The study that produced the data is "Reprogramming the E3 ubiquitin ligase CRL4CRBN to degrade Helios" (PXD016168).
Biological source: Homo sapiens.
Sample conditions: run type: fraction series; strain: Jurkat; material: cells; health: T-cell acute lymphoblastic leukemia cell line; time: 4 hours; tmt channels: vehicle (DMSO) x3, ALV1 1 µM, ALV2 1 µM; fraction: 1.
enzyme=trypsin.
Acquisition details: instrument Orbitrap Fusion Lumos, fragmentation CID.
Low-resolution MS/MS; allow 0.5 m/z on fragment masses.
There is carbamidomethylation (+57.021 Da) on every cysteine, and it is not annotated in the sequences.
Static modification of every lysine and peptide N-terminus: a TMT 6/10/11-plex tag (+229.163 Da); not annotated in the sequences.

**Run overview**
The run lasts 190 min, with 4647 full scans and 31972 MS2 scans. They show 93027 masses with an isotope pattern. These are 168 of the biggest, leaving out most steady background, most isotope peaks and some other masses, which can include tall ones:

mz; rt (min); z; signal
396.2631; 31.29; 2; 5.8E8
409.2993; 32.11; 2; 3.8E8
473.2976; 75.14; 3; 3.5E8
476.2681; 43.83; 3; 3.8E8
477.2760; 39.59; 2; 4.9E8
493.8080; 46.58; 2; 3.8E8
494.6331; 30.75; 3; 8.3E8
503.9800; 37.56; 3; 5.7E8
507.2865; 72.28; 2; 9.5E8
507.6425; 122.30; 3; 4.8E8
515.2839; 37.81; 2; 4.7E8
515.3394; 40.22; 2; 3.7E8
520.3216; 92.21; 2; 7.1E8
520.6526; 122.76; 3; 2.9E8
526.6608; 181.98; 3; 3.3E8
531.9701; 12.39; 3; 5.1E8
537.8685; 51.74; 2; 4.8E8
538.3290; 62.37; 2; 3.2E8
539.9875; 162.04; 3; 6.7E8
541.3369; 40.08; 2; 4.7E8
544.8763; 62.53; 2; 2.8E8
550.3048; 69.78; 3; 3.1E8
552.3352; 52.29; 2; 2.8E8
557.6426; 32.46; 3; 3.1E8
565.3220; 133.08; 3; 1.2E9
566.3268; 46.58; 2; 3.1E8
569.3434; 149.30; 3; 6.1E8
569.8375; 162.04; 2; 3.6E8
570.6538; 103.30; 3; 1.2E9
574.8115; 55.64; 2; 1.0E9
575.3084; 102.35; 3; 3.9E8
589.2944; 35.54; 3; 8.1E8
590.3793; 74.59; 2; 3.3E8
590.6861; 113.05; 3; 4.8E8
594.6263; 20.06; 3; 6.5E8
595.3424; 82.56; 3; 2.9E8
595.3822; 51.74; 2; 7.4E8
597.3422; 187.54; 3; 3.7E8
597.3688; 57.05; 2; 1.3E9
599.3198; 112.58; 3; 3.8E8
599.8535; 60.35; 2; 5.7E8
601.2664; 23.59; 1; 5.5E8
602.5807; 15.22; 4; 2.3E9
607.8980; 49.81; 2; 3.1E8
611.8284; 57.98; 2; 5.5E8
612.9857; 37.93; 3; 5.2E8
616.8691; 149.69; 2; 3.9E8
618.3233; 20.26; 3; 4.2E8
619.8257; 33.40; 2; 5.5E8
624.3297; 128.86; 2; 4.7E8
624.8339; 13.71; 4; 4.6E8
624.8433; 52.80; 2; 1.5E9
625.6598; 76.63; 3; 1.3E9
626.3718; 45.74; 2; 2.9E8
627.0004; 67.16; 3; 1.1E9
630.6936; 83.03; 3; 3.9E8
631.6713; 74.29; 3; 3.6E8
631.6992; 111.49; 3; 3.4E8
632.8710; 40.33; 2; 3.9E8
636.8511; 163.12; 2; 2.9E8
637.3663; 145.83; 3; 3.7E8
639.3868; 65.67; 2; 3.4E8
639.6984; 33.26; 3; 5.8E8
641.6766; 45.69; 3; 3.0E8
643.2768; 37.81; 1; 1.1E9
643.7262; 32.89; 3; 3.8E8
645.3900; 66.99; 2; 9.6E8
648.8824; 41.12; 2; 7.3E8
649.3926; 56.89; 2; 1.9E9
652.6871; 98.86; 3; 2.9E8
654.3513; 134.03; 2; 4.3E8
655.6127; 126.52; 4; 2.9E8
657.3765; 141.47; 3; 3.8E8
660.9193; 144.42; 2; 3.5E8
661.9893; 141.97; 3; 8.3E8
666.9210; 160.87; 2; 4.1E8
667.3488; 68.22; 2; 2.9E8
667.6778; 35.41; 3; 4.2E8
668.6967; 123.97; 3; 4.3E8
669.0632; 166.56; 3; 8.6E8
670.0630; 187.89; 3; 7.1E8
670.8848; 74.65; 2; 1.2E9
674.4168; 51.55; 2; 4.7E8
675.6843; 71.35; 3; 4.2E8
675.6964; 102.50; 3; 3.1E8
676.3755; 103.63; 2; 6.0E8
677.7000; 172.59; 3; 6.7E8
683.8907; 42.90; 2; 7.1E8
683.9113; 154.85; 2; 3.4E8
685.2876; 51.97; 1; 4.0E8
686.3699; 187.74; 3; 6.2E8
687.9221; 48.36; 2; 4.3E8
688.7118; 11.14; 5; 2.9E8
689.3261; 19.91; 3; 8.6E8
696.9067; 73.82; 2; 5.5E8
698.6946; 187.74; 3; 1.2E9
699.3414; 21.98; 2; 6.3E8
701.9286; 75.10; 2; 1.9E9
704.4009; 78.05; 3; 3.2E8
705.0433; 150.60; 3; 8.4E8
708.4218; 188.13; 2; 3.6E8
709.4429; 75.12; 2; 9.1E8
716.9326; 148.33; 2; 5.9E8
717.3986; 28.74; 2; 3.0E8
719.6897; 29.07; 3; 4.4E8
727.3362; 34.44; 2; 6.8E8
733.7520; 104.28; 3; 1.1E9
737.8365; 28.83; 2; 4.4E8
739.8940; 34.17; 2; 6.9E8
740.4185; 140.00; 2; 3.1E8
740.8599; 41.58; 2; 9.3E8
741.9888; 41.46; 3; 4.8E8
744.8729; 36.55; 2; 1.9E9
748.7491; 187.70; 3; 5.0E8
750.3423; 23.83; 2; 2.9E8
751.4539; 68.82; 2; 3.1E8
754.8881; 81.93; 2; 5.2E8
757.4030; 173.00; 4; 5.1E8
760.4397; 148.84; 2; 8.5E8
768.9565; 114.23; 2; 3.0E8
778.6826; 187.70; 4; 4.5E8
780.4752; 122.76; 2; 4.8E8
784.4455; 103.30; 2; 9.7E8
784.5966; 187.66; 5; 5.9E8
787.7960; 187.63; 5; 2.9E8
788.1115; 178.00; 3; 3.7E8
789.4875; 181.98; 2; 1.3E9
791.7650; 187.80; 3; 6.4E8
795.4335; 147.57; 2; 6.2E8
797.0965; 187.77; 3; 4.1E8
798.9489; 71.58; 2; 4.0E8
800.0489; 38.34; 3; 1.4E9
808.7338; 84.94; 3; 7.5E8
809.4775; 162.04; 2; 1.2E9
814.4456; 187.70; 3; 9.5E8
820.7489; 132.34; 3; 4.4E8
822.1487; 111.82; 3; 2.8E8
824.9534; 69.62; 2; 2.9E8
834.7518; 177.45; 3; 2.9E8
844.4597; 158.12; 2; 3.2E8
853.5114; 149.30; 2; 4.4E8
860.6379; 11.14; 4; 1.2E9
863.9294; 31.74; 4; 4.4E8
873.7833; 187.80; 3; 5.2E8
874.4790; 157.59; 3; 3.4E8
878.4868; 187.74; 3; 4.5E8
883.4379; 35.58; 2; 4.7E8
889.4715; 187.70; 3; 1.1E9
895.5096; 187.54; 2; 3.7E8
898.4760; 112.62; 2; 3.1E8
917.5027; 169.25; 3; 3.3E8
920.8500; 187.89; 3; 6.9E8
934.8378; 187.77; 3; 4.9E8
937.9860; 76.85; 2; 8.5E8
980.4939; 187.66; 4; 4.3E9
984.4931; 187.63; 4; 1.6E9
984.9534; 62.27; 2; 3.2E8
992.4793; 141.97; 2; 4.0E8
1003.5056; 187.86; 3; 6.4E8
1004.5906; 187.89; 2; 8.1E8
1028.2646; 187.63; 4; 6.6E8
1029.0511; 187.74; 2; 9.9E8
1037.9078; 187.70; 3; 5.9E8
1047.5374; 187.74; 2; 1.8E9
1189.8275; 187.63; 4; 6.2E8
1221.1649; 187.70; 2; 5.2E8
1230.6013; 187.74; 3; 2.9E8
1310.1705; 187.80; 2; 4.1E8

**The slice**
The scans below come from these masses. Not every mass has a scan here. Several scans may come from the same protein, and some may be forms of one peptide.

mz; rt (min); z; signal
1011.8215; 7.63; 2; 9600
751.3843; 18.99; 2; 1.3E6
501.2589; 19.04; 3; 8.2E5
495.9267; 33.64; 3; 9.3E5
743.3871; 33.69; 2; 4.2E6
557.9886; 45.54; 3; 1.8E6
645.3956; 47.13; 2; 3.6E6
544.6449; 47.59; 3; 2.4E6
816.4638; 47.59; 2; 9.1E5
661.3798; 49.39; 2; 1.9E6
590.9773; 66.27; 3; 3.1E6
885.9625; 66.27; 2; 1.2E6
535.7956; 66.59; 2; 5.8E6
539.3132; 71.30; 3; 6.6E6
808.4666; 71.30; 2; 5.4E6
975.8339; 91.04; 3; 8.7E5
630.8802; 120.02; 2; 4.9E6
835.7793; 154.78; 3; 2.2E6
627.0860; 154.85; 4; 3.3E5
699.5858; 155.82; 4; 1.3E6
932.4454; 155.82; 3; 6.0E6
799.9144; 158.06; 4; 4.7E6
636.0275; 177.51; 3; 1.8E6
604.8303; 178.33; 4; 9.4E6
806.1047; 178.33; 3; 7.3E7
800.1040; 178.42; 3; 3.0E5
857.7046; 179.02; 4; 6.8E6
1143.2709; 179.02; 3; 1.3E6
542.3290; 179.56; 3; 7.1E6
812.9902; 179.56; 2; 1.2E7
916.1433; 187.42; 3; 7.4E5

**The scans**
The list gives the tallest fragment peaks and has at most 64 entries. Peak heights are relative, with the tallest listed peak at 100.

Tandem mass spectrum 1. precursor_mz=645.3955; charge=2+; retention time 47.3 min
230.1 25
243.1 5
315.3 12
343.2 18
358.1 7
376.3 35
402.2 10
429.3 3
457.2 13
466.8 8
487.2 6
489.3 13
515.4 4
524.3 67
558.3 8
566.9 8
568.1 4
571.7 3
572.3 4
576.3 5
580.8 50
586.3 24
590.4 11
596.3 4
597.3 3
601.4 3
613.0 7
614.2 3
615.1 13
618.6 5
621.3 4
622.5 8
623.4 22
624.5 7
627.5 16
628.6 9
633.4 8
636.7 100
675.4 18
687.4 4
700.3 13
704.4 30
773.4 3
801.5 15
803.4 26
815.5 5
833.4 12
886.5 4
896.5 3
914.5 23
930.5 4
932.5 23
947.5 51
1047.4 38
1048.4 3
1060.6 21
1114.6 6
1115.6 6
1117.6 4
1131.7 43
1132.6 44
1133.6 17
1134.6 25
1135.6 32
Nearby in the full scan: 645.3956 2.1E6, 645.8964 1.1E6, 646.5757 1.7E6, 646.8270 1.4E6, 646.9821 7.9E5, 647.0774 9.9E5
Explained peaks: 376.3 = y1 +K | 489.3 = y2 +L | 590.4 = y3 +T | 704.4 = y4 +N | 833.4 = y5 +E | 947.5 = y6 +N | 343.2 = b1 +L | 457.2 = b2 +N | 586.3 = b3 +E | 700.3 = b4 +N | 801.5 = b5 +T | 914.5 = b6 +L | 572.3 = y3-H2O | 687.4 = y4-NH3 | 815.5 = y5-H2O | 930.5 = y6-NH3 | 896.5 = b6-H2O | 315.3 = a1 | 429.3 = a2 | 558.3 = a3 | 773.4 = a5 | 886.5 = a6 | 636.7 = precursor-H2O²⁺
Proposed sequence: LNENTLK
Est. probability: 0.95

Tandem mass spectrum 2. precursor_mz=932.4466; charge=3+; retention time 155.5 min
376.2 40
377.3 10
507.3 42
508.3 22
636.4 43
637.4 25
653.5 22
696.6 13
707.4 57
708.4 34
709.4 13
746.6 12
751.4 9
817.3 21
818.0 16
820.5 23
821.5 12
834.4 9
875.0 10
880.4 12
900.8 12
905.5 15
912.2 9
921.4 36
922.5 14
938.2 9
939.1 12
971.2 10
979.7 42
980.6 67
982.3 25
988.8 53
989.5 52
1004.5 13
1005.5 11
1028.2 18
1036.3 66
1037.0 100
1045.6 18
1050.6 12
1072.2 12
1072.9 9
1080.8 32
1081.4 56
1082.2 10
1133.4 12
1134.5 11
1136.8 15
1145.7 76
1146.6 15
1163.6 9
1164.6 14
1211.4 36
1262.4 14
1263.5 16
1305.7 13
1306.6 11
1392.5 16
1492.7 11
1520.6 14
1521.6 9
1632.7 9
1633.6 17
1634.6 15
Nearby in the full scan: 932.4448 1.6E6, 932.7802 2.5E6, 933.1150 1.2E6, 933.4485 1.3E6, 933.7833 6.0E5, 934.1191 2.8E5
Explained peaks: 376.2 = y1 +K | 507.3 = y2 +M | 636.4 = y3 +E | 707.4 = y4 +A | 820.5 = y5 +L | 921.4 = y6 +T | 1163.6 = y8 +NQ | 1004.5 = b6 | 1133.4 = b7 +E | 1262.4 = b8 +E | 696.6 = b9²⁺ +E | 1632.7 = b11 +QL | 938.2 = b13²⁺ +NQ | 988.8 = b14²⁺ +T | 1080.8 = b16²⁺ +LA | 751.4 = b10-H2O²⁺ | 979.7 = b14-H2O²⁺ | 1036.3 = b15-H2O²⁺ | 377.3 = y1 13C | 708.4 = y4 13C | 821.5 = y5 13C | 922.5 = y6 13C
Proposed sequence: EEEEEEEEEQLNQTLAEMK
Est. probability: 0.99

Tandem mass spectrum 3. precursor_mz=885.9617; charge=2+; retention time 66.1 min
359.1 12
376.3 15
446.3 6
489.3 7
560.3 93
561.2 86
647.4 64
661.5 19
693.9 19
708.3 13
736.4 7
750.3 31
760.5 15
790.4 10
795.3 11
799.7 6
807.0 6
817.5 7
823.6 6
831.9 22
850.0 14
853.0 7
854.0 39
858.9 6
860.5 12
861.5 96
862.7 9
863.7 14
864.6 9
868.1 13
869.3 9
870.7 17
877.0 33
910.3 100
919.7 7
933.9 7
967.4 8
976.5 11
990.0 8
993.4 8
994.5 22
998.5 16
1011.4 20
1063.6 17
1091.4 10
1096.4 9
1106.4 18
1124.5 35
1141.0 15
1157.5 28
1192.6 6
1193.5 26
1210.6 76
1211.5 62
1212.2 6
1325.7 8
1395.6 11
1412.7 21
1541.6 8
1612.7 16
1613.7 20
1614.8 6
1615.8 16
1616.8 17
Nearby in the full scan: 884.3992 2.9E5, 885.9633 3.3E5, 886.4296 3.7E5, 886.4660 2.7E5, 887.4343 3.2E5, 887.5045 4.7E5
Explained peaks: 376.3 = y1 +K | 560.3 = y3 +PS | 647.4 = y4 +S | 760.5 = y5 +L | 861.5 = y6 +T | 976.5 = y7 +D | 1063.6 = y8 +S | 1210.6 = y9 +F | 1325.7 = y10 +D | 1412.7 = y11 +S | 359.1 = b1 +E | 708.3 = b4 +SDF | 795.3 = b5 +S | 910.3 = b6 +D | 1011.4 = b7 +T | 1124.5 = b8 +L | 1395.6 = b11 +SPS | 1192.6 = y9-H2O | 993.4 = b7-H2O | 1193.5 = b9-H2O | 877.0 = precursor-H2O²⁺ | 862.7 = y6 13C
Proposed sequence: ESDFSDTLSPSK
Est. probability: 0.99

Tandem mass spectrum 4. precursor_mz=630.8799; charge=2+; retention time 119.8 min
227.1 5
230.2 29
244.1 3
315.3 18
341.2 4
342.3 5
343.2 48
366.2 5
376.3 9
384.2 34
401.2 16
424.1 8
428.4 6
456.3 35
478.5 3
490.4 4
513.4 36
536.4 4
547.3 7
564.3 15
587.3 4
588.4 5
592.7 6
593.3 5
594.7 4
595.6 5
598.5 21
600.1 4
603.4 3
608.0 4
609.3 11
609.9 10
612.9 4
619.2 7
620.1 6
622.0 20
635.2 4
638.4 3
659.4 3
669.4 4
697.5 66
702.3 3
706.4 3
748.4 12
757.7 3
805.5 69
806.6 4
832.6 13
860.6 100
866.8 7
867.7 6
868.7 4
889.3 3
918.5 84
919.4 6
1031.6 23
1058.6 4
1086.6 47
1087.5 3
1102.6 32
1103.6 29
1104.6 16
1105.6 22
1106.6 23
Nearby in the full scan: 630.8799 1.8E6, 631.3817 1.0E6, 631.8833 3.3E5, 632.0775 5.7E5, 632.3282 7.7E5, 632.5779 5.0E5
Explained peaks: 401.2 = y3 +PER | 564.3 = y4 +Y | 635.2 = y5 +A | 748.4 = y6 +L | 805.5 = y7 +G | 918.5 = y8 +L | 343.2 = b1 +L | 456.3 = b2 +L | 513.4 = b3 +G | 697.5 = b5 +LA | 860.6 = b6 +Y | 1086.6 = b8 +PE | 384.2 = y3-NH3 | 547.3 = y4-NH3 | 315.3 = a1 | 428.4 = a2 | 832.6 = a6 | 1058.6 = a8 | 622.0 = precursor-H2O²⁺ | 806.6 = y7 13C | 919.4 = y8 13C | 1087.5 = b8 13C
Proposed sequence: LLGLAYPER
Est. probability: 0.99

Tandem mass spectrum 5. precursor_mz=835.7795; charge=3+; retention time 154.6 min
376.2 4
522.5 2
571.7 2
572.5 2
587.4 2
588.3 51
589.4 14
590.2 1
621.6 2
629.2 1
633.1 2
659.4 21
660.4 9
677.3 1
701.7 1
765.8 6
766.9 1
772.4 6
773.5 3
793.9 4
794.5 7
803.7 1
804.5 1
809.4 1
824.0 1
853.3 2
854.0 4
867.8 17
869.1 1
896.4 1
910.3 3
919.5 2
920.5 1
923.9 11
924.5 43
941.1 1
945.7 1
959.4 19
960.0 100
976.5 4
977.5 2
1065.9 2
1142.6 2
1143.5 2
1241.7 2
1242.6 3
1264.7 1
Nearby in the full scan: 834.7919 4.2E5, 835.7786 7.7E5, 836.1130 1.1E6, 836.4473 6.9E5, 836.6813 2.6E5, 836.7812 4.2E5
Explained peaks: 376.2 = y1 +K | 588.3 = y3 +PD | 659.4 = y4 +A | 772.4 = y5 +L | 919.5 = y6 +F | 976.5 = y7 +G | 1264.7 = y9 +CQ | 522.5 = b7²⁺ | 1241.7 = b9 +VV | 793.9 = b12²⁺ +CQG | 867.8 = b13²⁺ +F | 923.9 = b14²⁺ +L | 959.4 = b15²⁺ +A | 589.4 = y3 13C | 660.4 = y4 13C | 773.5 = y5 13C | 920.5 = y6 13C | 977.5 = y7 13C
Proposed sequence: HESAEIFVVCQGFLAPDK
Est. probability: 0.99

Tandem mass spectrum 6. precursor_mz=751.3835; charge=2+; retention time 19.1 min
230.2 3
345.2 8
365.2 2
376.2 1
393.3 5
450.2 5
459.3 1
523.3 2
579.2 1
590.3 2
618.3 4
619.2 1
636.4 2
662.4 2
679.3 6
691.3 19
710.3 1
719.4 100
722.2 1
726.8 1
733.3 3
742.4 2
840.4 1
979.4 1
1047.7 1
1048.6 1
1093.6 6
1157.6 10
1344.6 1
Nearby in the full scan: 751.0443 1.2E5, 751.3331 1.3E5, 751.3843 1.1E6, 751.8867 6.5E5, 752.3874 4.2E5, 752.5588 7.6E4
Explained peaks: 376.2 = y1 +K | 523.3 = y2 +M(+15.99) | 1157.6 = y8 | 345.2 = b1 +D | 662.4 = b4 +PGY | 979.4 = b7 +STE | 742.4 = precursor-H2O²⁺
Proposed sequence: DPGYSTEM(+15.99)K
Est. probability: 0.90

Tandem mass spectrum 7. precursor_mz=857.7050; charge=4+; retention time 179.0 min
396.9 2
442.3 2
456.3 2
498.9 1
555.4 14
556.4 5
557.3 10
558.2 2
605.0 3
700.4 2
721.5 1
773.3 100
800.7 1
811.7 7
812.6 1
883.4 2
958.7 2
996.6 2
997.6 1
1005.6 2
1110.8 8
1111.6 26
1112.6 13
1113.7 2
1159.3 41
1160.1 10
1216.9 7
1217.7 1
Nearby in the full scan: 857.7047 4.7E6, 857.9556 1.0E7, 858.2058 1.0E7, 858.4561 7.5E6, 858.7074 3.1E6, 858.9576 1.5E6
Explained peaks: 700.4 = y6 | 1110.8 = y17²⁺ | 1159.3 = y18²⁺ +P | 773.3 = y18³⁺ | 1216.9 = y19²⁺ +D | 811.7 = y19³⁺ | 555.4 = b3 +LLV | 883.4 = b6 +PCA | 442.3 = b6²⁺ | 996.6 = b7 +L | 1111.6 = b8 +D | 605.0 = b9²⁺ +P | 556.4 = b3 13C | 997.6 = b7 13C | 1112.6 = b8 13C
Proposed sequence: LLVPCALDPPNPNCYVCASKPEVTVR
Est. probability: 0.90

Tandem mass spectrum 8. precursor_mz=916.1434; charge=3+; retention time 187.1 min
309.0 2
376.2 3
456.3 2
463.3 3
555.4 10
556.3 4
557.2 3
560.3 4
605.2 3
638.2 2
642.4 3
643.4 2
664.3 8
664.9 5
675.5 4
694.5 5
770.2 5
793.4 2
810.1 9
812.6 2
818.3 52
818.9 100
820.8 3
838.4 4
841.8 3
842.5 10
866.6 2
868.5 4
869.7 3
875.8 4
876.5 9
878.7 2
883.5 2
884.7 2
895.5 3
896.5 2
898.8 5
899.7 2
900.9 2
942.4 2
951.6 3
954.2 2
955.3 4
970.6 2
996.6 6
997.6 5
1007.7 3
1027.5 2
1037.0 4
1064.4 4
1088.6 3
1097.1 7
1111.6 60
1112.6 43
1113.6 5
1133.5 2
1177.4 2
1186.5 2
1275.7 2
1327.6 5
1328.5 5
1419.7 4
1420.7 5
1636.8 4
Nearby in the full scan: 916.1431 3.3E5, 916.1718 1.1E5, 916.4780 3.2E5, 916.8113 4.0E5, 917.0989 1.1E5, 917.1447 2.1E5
Compared with scan 7, the neutral mass is about 681.38 Da lighter. The peaks in common include scan 7's b3, b6, b7 and b8. Shifted by that mass, divided by the ion's charge: that scan's y18²⁺ to 818.3 (y12²⁺ here), y19²⁺ to 875.8 (y13²⁺ here).
Explained peaks: 376.2 = y1 +K | 463.3 = y2 +S | 694.5 = y4 +CA | 1327.6 = y9 | 664.3 = y9²⁺ | 818.3 = y12²⁺ +PPN | 875.8 = y13²⁺ +D | 456.3 = b2 +LL | 555.4 = b3 +V | 812.6 = b5 +PC | 883.5 = b6 +A | 996.6 = b7 +L | 1111.6 = b8 +D | 1419.7 = b11 +PPN | 810.1 = y12-NH3²⁺ | 556.3 = b3 13C | 1112.6 = b8 13C | 1328.5 = y9 13C
Proposed sequence: LLVPCALDPPNPNCYVCASK
Est. probability: 0.99

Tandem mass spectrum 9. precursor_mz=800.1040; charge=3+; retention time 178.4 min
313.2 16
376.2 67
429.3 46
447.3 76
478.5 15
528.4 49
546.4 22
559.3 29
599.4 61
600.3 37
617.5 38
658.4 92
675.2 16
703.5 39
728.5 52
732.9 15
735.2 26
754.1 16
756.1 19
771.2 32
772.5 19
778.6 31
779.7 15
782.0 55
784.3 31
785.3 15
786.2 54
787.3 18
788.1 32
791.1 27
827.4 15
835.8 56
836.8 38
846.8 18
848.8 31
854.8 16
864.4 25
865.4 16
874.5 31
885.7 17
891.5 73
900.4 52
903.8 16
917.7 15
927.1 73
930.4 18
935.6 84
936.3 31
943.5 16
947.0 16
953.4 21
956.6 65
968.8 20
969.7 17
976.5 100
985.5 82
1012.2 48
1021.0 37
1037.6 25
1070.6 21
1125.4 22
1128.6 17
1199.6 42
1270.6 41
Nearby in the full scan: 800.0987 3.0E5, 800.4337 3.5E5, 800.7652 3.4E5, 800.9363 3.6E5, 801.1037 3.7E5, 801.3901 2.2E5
Explained peaks: 376.2 = y1 +K | 447.3 = y2 +A | 546.4 = y3 +V | 617.5 = y4 +A | 728.5 = y5 +E(-18.01) | 1128.6 = y9 | 778.6 = y13²⁺ | 559.3 = b3 +DTL | 658.4 = b4 +V | 786.2 = b5 +Q | 1070.6 = b8 +GLN | 1270.6 = b10 +EA | 835.8 = b14²⁺ | 891.5 = b15²⁺ +E(-18.01) | 927.1 = b16²⁺ +A | 976.5 = b17²⁺ +V | 1012.2 = b18²⁺ +A | 429.3 = y2-H2O | 599.4 = y4-H2O | 956.6 = y7 or b7 | 1199.6 = y10 or b9 | 787.3 = b5 13C
Proposed sequence: DTLVQGLNEAGDDLE(-18.01)AVAK
Est. probability: 0.80

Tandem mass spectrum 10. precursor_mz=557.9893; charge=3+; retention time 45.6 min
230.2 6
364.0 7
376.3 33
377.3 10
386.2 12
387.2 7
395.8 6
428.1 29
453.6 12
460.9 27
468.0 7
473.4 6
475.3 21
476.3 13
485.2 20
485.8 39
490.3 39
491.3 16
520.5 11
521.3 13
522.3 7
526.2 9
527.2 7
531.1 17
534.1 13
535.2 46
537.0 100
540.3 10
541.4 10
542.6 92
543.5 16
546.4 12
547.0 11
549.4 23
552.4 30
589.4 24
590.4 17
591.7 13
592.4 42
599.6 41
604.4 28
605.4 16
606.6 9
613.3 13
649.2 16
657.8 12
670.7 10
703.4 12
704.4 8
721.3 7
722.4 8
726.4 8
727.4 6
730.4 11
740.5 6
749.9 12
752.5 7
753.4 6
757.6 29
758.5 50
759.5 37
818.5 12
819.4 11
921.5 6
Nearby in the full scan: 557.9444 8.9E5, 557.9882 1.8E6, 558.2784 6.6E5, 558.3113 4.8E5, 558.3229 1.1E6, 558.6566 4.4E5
Explained peaks: 376.3 = y1 +K | 475.3 = y2 +V | 604.4 = y3 +E | 703.4 = y4 +V | 818.5 = y5 +D | 613.3 = b3 +VM(+15.99)H | 726.4 = b4 +L | 364.0 = b4²⁺ | 428.1 = b5²⁺ +Q | 485.2 = b6²⁺ +D | 535.2 = b7²⁺ +V | 599.6 = b8²⁺ +E | 649.2 = b9²⁺ +V | 377.3 = y1 13C
Proposed sequence: VM(+15.99)HLQDVEVK
Est. probability: 0.99

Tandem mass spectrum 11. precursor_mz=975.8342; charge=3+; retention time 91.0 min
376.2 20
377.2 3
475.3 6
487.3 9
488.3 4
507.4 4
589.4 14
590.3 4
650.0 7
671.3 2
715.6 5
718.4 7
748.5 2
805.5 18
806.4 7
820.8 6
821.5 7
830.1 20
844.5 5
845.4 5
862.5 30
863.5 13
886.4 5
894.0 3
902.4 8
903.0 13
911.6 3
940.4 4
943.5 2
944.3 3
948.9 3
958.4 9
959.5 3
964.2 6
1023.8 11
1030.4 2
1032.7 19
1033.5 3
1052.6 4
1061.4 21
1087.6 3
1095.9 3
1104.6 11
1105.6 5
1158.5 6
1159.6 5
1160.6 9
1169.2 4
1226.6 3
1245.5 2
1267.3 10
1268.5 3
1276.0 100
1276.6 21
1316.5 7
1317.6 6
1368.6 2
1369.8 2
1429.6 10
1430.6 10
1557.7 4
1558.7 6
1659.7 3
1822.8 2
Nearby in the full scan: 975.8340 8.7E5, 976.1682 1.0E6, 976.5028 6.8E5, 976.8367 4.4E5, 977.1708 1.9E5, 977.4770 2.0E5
Explained peaks: 376.2 = y1 +K | 475.3 = y2 +V | 589.4 = y3 +N | 718.4 = y4 +E | 805.5 = y5 +S | 862.5 = y6 +G | 1368.6 = y10 | 487.3 = b2 +QE | 671.3 = b4 +PS | 886.4 = b6 +SQ | 943.5 = b7 +G | 1030.4 = b8 +S | 1158.5 = b9 +Q | 1245.5 = b10 +S | 1316.5 = b11 +A | 1429.6 = b12 +L | 1557.7 = b13 +Q | 830.1 = b14²⁺ +T | 911.6 = b15²⁺ +Y | 1032.7 = b17²⁺ +EL | 1061.4 = b18²⁺ +G | 1169.2 = b20²⁺ +SE | 1276.0 = b22²⁺ +NV | 844.5 = y6-H2O | 845.4 = y6-NH3 | 958.4 = y7-NH3 | 1087.6 = y8-NH3 | 650.0 = b11-H2O²⁺ | 1023.8 = b17-H2O²⁺ or b17-NH3²⁺ | 1104.6 = y8 or b19²⁺ | 377.2 = y1 13C | 590.3 = y3 13C | 806.4 = y5 13C | 863.5 = y6 13C | 959.5 = y7-NH3 13C | 1159.6 = b9 13C | 1317.6 = b11 13C | 1430.6 = b12 13C
Proposed sequence: QEPSSQGSQSALQTYELGSENVK
Est. probability: 0.99

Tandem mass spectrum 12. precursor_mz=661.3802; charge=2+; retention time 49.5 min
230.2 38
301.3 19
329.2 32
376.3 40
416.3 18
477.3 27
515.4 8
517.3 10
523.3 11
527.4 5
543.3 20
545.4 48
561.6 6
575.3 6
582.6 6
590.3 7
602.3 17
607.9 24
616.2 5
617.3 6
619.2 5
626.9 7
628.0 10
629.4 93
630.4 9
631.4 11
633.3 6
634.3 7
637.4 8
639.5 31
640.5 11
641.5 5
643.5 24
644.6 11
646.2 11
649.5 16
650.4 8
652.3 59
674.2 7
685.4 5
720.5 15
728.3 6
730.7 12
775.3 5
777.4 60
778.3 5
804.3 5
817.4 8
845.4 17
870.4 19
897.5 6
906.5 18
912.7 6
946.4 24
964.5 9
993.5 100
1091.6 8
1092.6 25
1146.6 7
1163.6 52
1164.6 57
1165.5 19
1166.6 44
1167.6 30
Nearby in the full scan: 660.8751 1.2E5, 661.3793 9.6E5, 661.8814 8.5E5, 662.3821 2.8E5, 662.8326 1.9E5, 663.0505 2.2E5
Explained peaks: 376.3 = y1 +K | 477.3 = y2 +T | 720.5 = y4 +GW | 777.4 = y5 +G | 906.5 = y6 +E | 993.5 = y7 +S | 329.2 = b1 +V | 416.3 = b2 +S | 545.4 = b3 +E | 602.3 = b4 +G | 845.4 = b6 +GW | 946.4 = b7 +T | 527.4 = b3-H2O | 301.3 = a1 | 517.3 = a3 | 631.4 = a5 | 817.4 = a6 | 652.3 = precursor-H2O²⁺ | 778.3 = y5 13C
Proposed sequence: VSEGGWTK
Est. probability: 0.99

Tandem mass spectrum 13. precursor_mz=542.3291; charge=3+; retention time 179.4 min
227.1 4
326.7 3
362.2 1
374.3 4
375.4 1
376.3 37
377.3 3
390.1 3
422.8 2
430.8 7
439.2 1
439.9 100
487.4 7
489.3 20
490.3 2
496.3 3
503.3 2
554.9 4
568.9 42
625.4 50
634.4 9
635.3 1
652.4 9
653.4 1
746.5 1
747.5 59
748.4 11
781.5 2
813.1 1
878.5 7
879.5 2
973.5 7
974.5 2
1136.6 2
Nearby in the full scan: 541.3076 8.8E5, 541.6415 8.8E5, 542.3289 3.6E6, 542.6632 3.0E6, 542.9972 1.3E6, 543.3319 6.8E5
Explained peaks: 376.3 = y1 +K | 489.3 = y2 +L | 652.4 = y3 +Y | 326.7 = y3²⁺ | 781.5 = y4 +E | 878.5 = y5 +P | 439.9 = y5²⁺ | 496.3 = y6²⁺ +L | 634.4 = b4 | 747.5 = b5 +L | 374.3 = b5²⁺ | 422.8 = b6²⁺ +P | 973.5 = b7 +E | 1136.6 = b8 +Y | 568.9 = b8²⁺ | 430.8 = y5-H2O²⁺ | 490.3 = y2 13C | 635.3 = b4 13C | 653.4 = y3 13C | 748.4 = b5 13C | 879.5 = y5 13C | 974.5 = b7 13C
Proposed sequence: FASVLPEYLK
Est. probability: 0.99

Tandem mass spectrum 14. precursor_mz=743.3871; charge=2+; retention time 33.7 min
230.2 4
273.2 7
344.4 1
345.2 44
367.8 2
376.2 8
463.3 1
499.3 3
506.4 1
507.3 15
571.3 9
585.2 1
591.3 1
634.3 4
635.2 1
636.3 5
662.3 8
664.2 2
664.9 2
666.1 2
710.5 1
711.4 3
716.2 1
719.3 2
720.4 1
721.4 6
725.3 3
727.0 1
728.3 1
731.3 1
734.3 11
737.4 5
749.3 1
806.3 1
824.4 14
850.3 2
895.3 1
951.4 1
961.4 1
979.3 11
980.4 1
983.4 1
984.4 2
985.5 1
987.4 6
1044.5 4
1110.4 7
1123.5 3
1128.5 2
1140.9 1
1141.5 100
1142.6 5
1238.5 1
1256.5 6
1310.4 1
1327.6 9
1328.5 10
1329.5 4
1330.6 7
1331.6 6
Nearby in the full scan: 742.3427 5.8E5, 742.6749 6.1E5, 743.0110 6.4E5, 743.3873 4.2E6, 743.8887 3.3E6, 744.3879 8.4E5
Relative to scan 6, this peptide measures about 15.99 Da lighter. Shared peaks include that scan's b1, b4, b7 and y1. Moved by the same mass: scan 6's y2 to 507.3, y8 to 1141.5.
Explained peaks: 376.2 = y1 +K | 507.3 = y2 +M | 636.3 = y3 +E | 737.4 = y4 +T | 824.4 = y5 +S | 987.4 = y6 +Y | 1044.5 = y7 +G | 1141.5 = y8 +P | 571.3 = y8²⁺ | 345.2 = b1 +D | 499.3 = b3 +PG | 662.3 = b4 +Y | 749.3 = b5 +S | 850.3 = b6 +T | 979.3 = b7 +E | 1110.4 = b8 +M | 1123.5 = y8-H2O | 634.3 = a4 | 721.4 = a5 | 734.3 = precursor-H2O²⁺ | 980.4 = b7 13C | 1142.6 = y8 13C
Proposed sequence: DPGYSTEMK
Est. probability: 0.99

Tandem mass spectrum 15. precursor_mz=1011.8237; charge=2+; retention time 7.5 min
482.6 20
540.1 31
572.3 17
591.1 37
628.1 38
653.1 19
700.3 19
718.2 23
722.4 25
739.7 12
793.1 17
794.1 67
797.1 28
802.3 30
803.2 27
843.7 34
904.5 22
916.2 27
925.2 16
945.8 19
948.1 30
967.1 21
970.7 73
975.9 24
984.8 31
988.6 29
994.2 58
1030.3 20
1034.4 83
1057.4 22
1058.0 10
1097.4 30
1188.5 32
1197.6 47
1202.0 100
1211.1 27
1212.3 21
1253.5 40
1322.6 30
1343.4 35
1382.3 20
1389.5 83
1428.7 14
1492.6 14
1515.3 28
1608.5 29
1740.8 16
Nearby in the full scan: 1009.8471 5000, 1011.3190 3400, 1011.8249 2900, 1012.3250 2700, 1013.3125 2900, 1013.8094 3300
Explained peaks: none
Proposed sequence: unassigned

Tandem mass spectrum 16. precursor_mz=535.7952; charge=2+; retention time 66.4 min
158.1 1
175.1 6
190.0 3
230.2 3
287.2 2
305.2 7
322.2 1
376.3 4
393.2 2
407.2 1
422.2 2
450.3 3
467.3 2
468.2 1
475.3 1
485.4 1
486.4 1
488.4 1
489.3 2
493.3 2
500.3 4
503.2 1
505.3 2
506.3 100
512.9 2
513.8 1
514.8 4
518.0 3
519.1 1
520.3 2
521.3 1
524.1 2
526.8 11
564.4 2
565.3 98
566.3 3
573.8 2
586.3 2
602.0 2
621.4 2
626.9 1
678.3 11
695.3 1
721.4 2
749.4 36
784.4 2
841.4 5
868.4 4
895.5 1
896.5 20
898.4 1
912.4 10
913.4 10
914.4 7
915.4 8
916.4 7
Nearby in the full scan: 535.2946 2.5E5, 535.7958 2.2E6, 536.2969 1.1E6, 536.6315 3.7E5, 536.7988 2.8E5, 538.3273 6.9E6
Explained peaks: 175.1 = y1 +R | 506.3 = y4 +LAF | 287.2 = b1 +G | 450.3 = b2 +Y | 565.3 = b3 +D | 678.3 = b4 +L | 749.4 = b5 +A | 896.5 = b6 +F | 305.2 = y2-NH3 | 376.3 = y3-NH3 | 489.3 = y4-NH3 | 721.4 = a5 | 868.4 = a6 | 526.8 = precursor-H2O²⁺ | 566.3 = b3 13C
Proposed sequence: GYDLAFR
Est. probability: 0.99

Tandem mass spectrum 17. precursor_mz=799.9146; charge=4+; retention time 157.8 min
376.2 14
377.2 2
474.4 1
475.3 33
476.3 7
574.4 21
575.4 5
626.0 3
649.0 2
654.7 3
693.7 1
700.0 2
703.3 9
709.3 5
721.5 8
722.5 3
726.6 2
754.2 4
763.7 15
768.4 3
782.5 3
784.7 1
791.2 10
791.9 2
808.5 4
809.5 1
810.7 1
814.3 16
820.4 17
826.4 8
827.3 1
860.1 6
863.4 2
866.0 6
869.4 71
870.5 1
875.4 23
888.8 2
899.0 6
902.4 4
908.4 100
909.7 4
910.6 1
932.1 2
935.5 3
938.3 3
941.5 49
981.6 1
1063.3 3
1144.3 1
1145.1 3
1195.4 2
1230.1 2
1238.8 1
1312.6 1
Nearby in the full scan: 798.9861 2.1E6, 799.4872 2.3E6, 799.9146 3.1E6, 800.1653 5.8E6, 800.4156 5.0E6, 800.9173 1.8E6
Explained peaks: 376.2 = y1 +K | 475.3 = y2 +V | 574.4 = y3 +V | 721.5 = y4 +F | 808.5 = y5 +S | 1063.3 = b16²⁺ | 763.7 = b17³⁺ +Y | 826.4 = b19³⁺ +TS | 875.4 = b20³⁺ +F | 908.4 = b21³⁺ +V | 791.2 = b18-H2O³⁺ | 820.4 = b19-H2O³⁺ or b19-NH3³⁺ | 869.4 = b20-H2O³⁺ or b20-NH3³⁺ | 941.5 = b22³⁺ or y14²⁺ | 377.2 = y1 13C | 476.3 = y2 13C | 575.4 = y3 13C | 722.5 = y4 13C | 809.5 = y5 13C
Proposed sequence: EIQAMSQCHHPNIVSYYTSFVVK
Est. probability: 0.99

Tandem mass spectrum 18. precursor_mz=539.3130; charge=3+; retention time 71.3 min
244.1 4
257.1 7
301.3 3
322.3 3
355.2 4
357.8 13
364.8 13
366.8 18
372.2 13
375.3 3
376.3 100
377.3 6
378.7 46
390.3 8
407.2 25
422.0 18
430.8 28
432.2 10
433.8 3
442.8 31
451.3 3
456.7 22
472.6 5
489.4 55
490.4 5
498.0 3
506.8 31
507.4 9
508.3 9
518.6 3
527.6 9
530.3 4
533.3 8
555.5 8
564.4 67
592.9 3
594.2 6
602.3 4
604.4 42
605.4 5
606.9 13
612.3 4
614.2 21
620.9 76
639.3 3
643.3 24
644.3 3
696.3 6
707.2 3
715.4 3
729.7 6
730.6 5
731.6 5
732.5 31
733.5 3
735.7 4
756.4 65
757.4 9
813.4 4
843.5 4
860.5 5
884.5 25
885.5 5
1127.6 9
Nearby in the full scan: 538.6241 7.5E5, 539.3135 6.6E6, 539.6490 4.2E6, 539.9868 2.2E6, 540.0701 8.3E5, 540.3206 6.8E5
Explained peaks: 376.3 = y1 +K | 489.4 = y2 +I | 604.4 = y3 +D | 732.5 = y4 +Q | 366.8 = y4²⁺ | 860.5 = y5 +Q | 430.8 = y5²⁺ | 592.9 = y9²⁺ | 301.3 = b1 +A | 432.2 = b2 +M | 643.3 = b5 +GPG | 322.3 = b5²⁺ | 756.4 = b6 +I | 378.7 = b6²⁺ | 884.5 = b7 +Q | 442.8 = b7²⁺ | 506.8 = b8²⁺ +Q | 1127.6 = b9 +D | 620.9 = b10²⁺ +I | 843.5 = y5-NH3 | 422.0 = y5-H2O²⁺ | 433.8 = b7-H2O²⁺ | 564.4 = y8²⁺ or b9²⁺ | 533.3 = precursor-H2O³⁺ | 377.3 = y1 13C | 490.4 = y2 13C | 605.4 = y3 13C | 644.3 = b5 13C | 733.5 = y4 13C | 757.4 = b6 13C | 885.5 = b7 13C
Proposed sequence: AMGPGIQQDIK
Est. probability: 0.99

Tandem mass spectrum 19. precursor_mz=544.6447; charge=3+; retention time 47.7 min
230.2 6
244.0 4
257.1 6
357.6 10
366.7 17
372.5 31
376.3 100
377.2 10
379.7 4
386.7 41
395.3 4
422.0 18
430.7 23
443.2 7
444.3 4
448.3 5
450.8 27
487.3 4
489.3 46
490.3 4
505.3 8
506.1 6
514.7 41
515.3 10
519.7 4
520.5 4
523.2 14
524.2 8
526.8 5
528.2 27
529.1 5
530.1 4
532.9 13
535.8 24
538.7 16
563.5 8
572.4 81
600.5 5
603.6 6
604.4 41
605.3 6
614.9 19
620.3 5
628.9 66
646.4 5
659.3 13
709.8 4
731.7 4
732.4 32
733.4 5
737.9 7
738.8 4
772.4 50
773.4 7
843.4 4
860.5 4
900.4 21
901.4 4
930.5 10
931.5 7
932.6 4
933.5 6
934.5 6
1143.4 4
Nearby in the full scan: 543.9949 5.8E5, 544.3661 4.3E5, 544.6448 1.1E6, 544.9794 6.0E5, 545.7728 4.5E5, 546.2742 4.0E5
Relative to scan 18, the neutral mass is about 16.00 Da heavier. Shared peaks include scan 18's y1, y2, y3, y4, y4²⁺, y5 and y5²⁺. Shifted by that mass, divided by the ion's charge: scan 18's b2 to 448.3, b5 to 659.3, b6 to 772.4, b6²⁺ to 386.7, b7 to 900.4.
Explained peaks: 376.3 = y1 +K | 489.3 = y2 +I | 604.4 = y3 +D | 732.4 = y4 +Q | 366.7 = y4²⁺ | 860.5 = y5 +Q | 430.7 = y5²⁺ | 448.3 = b2 +AM(+15.99) | 505.3 = b3 +G | 659.3 = b5 +PG | 772.4 = b6 +I | 386.7 = b6²⁺ | 900.4 = b7 +Q | 450.8 = b7²⁺ | 514.7 = b8²⁺ +Q | 1143.4 = b9 +D | 572.4 = b9²⁺ | 628.9 = b10²⁺ +I | 843.4 = y5-NH3 | 538.7 = precursor-H2O³⁺ | 377.2 = y1 13C | 490.3 = y2 13C | 605.3 = y3 13C | 733.4 = y4 13C | 773.4 = b6 13C | 901.4 = b7 13C
Proposed sequence: AM(+15.99)GPGIQQDIK
Est. probability: 0.99

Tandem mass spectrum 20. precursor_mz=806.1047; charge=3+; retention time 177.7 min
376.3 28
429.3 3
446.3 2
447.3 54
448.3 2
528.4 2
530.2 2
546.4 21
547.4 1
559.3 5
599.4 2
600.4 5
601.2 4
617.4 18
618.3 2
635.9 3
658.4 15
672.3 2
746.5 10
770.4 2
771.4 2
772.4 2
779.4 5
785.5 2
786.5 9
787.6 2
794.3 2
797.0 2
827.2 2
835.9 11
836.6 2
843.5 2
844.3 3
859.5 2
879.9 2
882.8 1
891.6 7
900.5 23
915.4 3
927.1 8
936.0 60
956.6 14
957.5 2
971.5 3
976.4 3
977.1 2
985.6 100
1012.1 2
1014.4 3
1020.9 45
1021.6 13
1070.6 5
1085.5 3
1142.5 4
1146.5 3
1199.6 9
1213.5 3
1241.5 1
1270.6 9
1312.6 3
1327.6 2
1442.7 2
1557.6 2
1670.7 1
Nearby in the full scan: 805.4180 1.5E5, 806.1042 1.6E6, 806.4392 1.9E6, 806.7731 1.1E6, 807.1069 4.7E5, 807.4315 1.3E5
Explained peaks: 376.3 = y1 +K | 447.3 = y2 +A | 546.4 = y3 +V | 617.4 = y4 +A | 746.5 = y5 +E | 859.5 = y6 +L | 1146.5 = y9 +GDD | 446.3 = b2 +DT | 559.3 = b3 +L | 658.4 = b4 +V | 786.5 = b5 +Q | 843.5 = b6 +G | 956.6 = b7 +L | 1070.6 = b8 +N | 1199.6 = b9 +E | 1270.6 = b10 +A | 635.9 = b10²⁺ | 779.4 = b13²⁺ +GDD | 835.9 = b14²⁺ +L | 900.5 = b15²⁺ +E | 936.0 = b16²⁺ +A | 985.6 = b17²⁺ +V | 1020.9 = b18²⁺ +A | 429.3 = y2-H2O | 528.4 = y3-H2O | 599.4 = y4-H2O | 827.2 = b14-H2O²⁺ | 891.6 = b15-H2O²⁺ | 927.1 = b16-H2O²⁺ | 1012.1 = b18-H2O²⁺ | 448.3 = y2 13C | 547.4 = y3 13C | 618.3 = y4 13C | 787.6 = b5 13C
Proposed sequence: DTLVQGLNEAGDDLEAVAK
Est. probability: 0.99

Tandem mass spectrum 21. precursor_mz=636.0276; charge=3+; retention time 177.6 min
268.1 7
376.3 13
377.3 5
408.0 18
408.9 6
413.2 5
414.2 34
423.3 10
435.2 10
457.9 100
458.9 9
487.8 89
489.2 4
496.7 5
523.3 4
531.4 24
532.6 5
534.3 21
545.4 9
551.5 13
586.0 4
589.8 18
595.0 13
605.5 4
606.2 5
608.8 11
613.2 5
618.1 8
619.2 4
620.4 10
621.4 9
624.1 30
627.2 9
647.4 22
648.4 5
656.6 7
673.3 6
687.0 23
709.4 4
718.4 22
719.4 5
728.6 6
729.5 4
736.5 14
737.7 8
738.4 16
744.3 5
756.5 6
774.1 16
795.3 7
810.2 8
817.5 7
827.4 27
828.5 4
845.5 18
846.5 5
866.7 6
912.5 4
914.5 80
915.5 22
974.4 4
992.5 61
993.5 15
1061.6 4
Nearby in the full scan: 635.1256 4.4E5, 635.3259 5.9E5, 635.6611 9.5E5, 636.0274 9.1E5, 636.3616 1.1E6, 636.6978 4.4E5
Explained peaks: 435.2 = y3 +M(+15.99)LR | 534.3 = y4 +V | 647.4 = y5 +I | 718.4 = y6 +A | 817.5 = y7 +V | 914.5 = y8 +P | 457.9 = y8²⁺ | 1061.6 = y9 +F | 673.3 = b4 | 744.3 = b5 +A | 845.5 = b6 +T | 423.3 = b6²⁺ | 992.5 = b7 +F | 496.7 = b7²⁺ | 545.4 = b8²⁺ +P | 595.0 = b9²⁺ +V | 687.0 = b11²⁺ +AI | 736.5 = b12²⁺ +V | 810.2 = b13²⁺ +M(+15.99) | 866.7 = b14²⁺ +L | 827.4 = b6-H2O | 487.8 = b7-H2O²⁺ | 531.4 = y9²⁺ or a3 | 648.4 = y5 13C | 719.4 = y6 13C | 846.5 = b6 13C | 915.5 = y8 13C | 993.5 = b7 13C
Proposed sequence: ETVNATFPVAIVM(+15.99)LR
Est. probability: 0.99

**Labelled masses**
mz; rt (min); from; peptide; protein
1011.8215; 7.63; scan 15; unknown; -
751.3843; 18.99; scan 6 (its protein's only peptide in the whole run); DPGYSTEM(+15.99)K; ENOSF1 (rests on one peptide)
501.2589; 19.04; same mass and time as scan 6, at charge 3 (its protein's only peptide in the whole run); DPGYSTEM(+15.99)K; ENOSF1 (rests on one peptide)
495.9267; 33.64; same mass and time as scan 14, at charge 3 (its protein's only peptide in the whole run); DPGYSTEMK; ENOSF1 (rests on one peptide)
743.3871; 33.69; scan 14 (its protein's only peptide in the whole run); DPGYSTEMK; ENOSF1 (rests on one peptide)
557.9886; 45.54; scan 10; VM(+15.99)HLQDVEVK; TRIM4
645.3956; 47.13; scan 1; LNENTLK; TRIM4
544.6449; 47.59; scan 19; AM(+15.99)GPGIQQDIK; MTOR
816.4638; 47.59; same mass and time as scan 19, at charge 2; AM(+15.99)GPGIQQDIK; MTOR
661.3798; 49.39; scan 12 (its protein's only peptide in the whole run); VSEGGWTK; MAP3K20 (rests on one peptide)
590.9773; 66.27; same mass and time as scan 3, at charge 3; ESDFSDTLSPSK; SLMAP
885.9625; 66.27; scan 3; ESDFSDTLSPSK; SLMAP
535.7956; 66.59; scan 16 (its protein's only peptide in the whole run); GYDLAFR; HECA (rests on one peptide)
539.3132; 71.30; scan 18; AMGPGIQQDIK; MTOR
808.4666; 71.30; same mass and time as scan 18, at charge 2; AMGPGIQQDIK; MTOR
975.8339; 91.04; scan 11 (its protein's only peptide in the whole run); QEPSSQGSQSALQTYELGSENVK; TMEM154 (rests on one peptide)
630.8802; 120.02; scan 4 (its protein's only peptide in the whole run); LLGLAYPER; ABCB10 (rests on one peptide)
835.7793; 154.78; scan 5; HESAEIFVVCQGFLAPDK; FTSJ3
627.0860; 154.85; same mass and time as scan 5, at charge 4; HESAEIFVVCQGFLAPDK; FTSJ3
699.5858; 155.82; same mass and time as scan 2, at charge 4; EEEEEEEEEQLNQTLAEMK; FTSJ3
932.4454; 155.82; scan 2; EEEEEEEEEQLNQTLAEMK; FTSJ3
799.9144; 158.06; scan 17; EIQAMSQCHHPNIVSYYTSFVVK; OXSR1
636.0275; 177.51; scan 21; ETVNATFPVAIVM(+15.99)LR; DERA
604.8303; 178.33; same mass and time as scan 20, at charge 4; DTLVQGLNEAGDDLEAVAK; BZW2
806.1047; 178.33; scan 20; DTLVQGLNEAGDDLEAVAK; BZW2
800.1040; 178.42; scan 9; DTLVQGLNEAGDDLE(-18.01)AVAK (uncertain); BZW2, if the peptide is right
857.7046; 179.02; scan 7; LLVPCALDPPNPNCYVCASKPEVTVR; UBA2
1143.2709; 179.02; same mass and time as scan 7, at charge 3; LLVPCALDPPNPNCYVCASKPEVTVR; UBA2
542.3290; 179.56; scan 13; FASVLPEYLK; NCAPG2
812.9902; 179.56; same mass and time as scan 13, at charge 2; FASVLPEYLK; NCAPG2
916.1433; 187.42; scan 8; LLVPCALDPPNPNCYVCASK; UBA2

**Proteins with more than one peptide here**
- Scans 1 and 10: 2 peptides of E3 ubiquitin-protein ligase TRIM4 (TRIM4, Q9C037). These scans cover residues 174-183 and 232-238 of its 500 residues.
- Scans 2 and 5: 2 peptides of pre-rRNA 2'-O-ribose RNA methyltransferase FTSJ3 (FTSJ3, Q8IY81). These scans cover residues 188-205 and 358-376 of its 847 residues.
- Scans 7 and 8: 2 peptides of SUMO-activating enzyme subunit 2 (UBA2, Q9UBT2). These scans cover residues 428-453 of its 640 residues.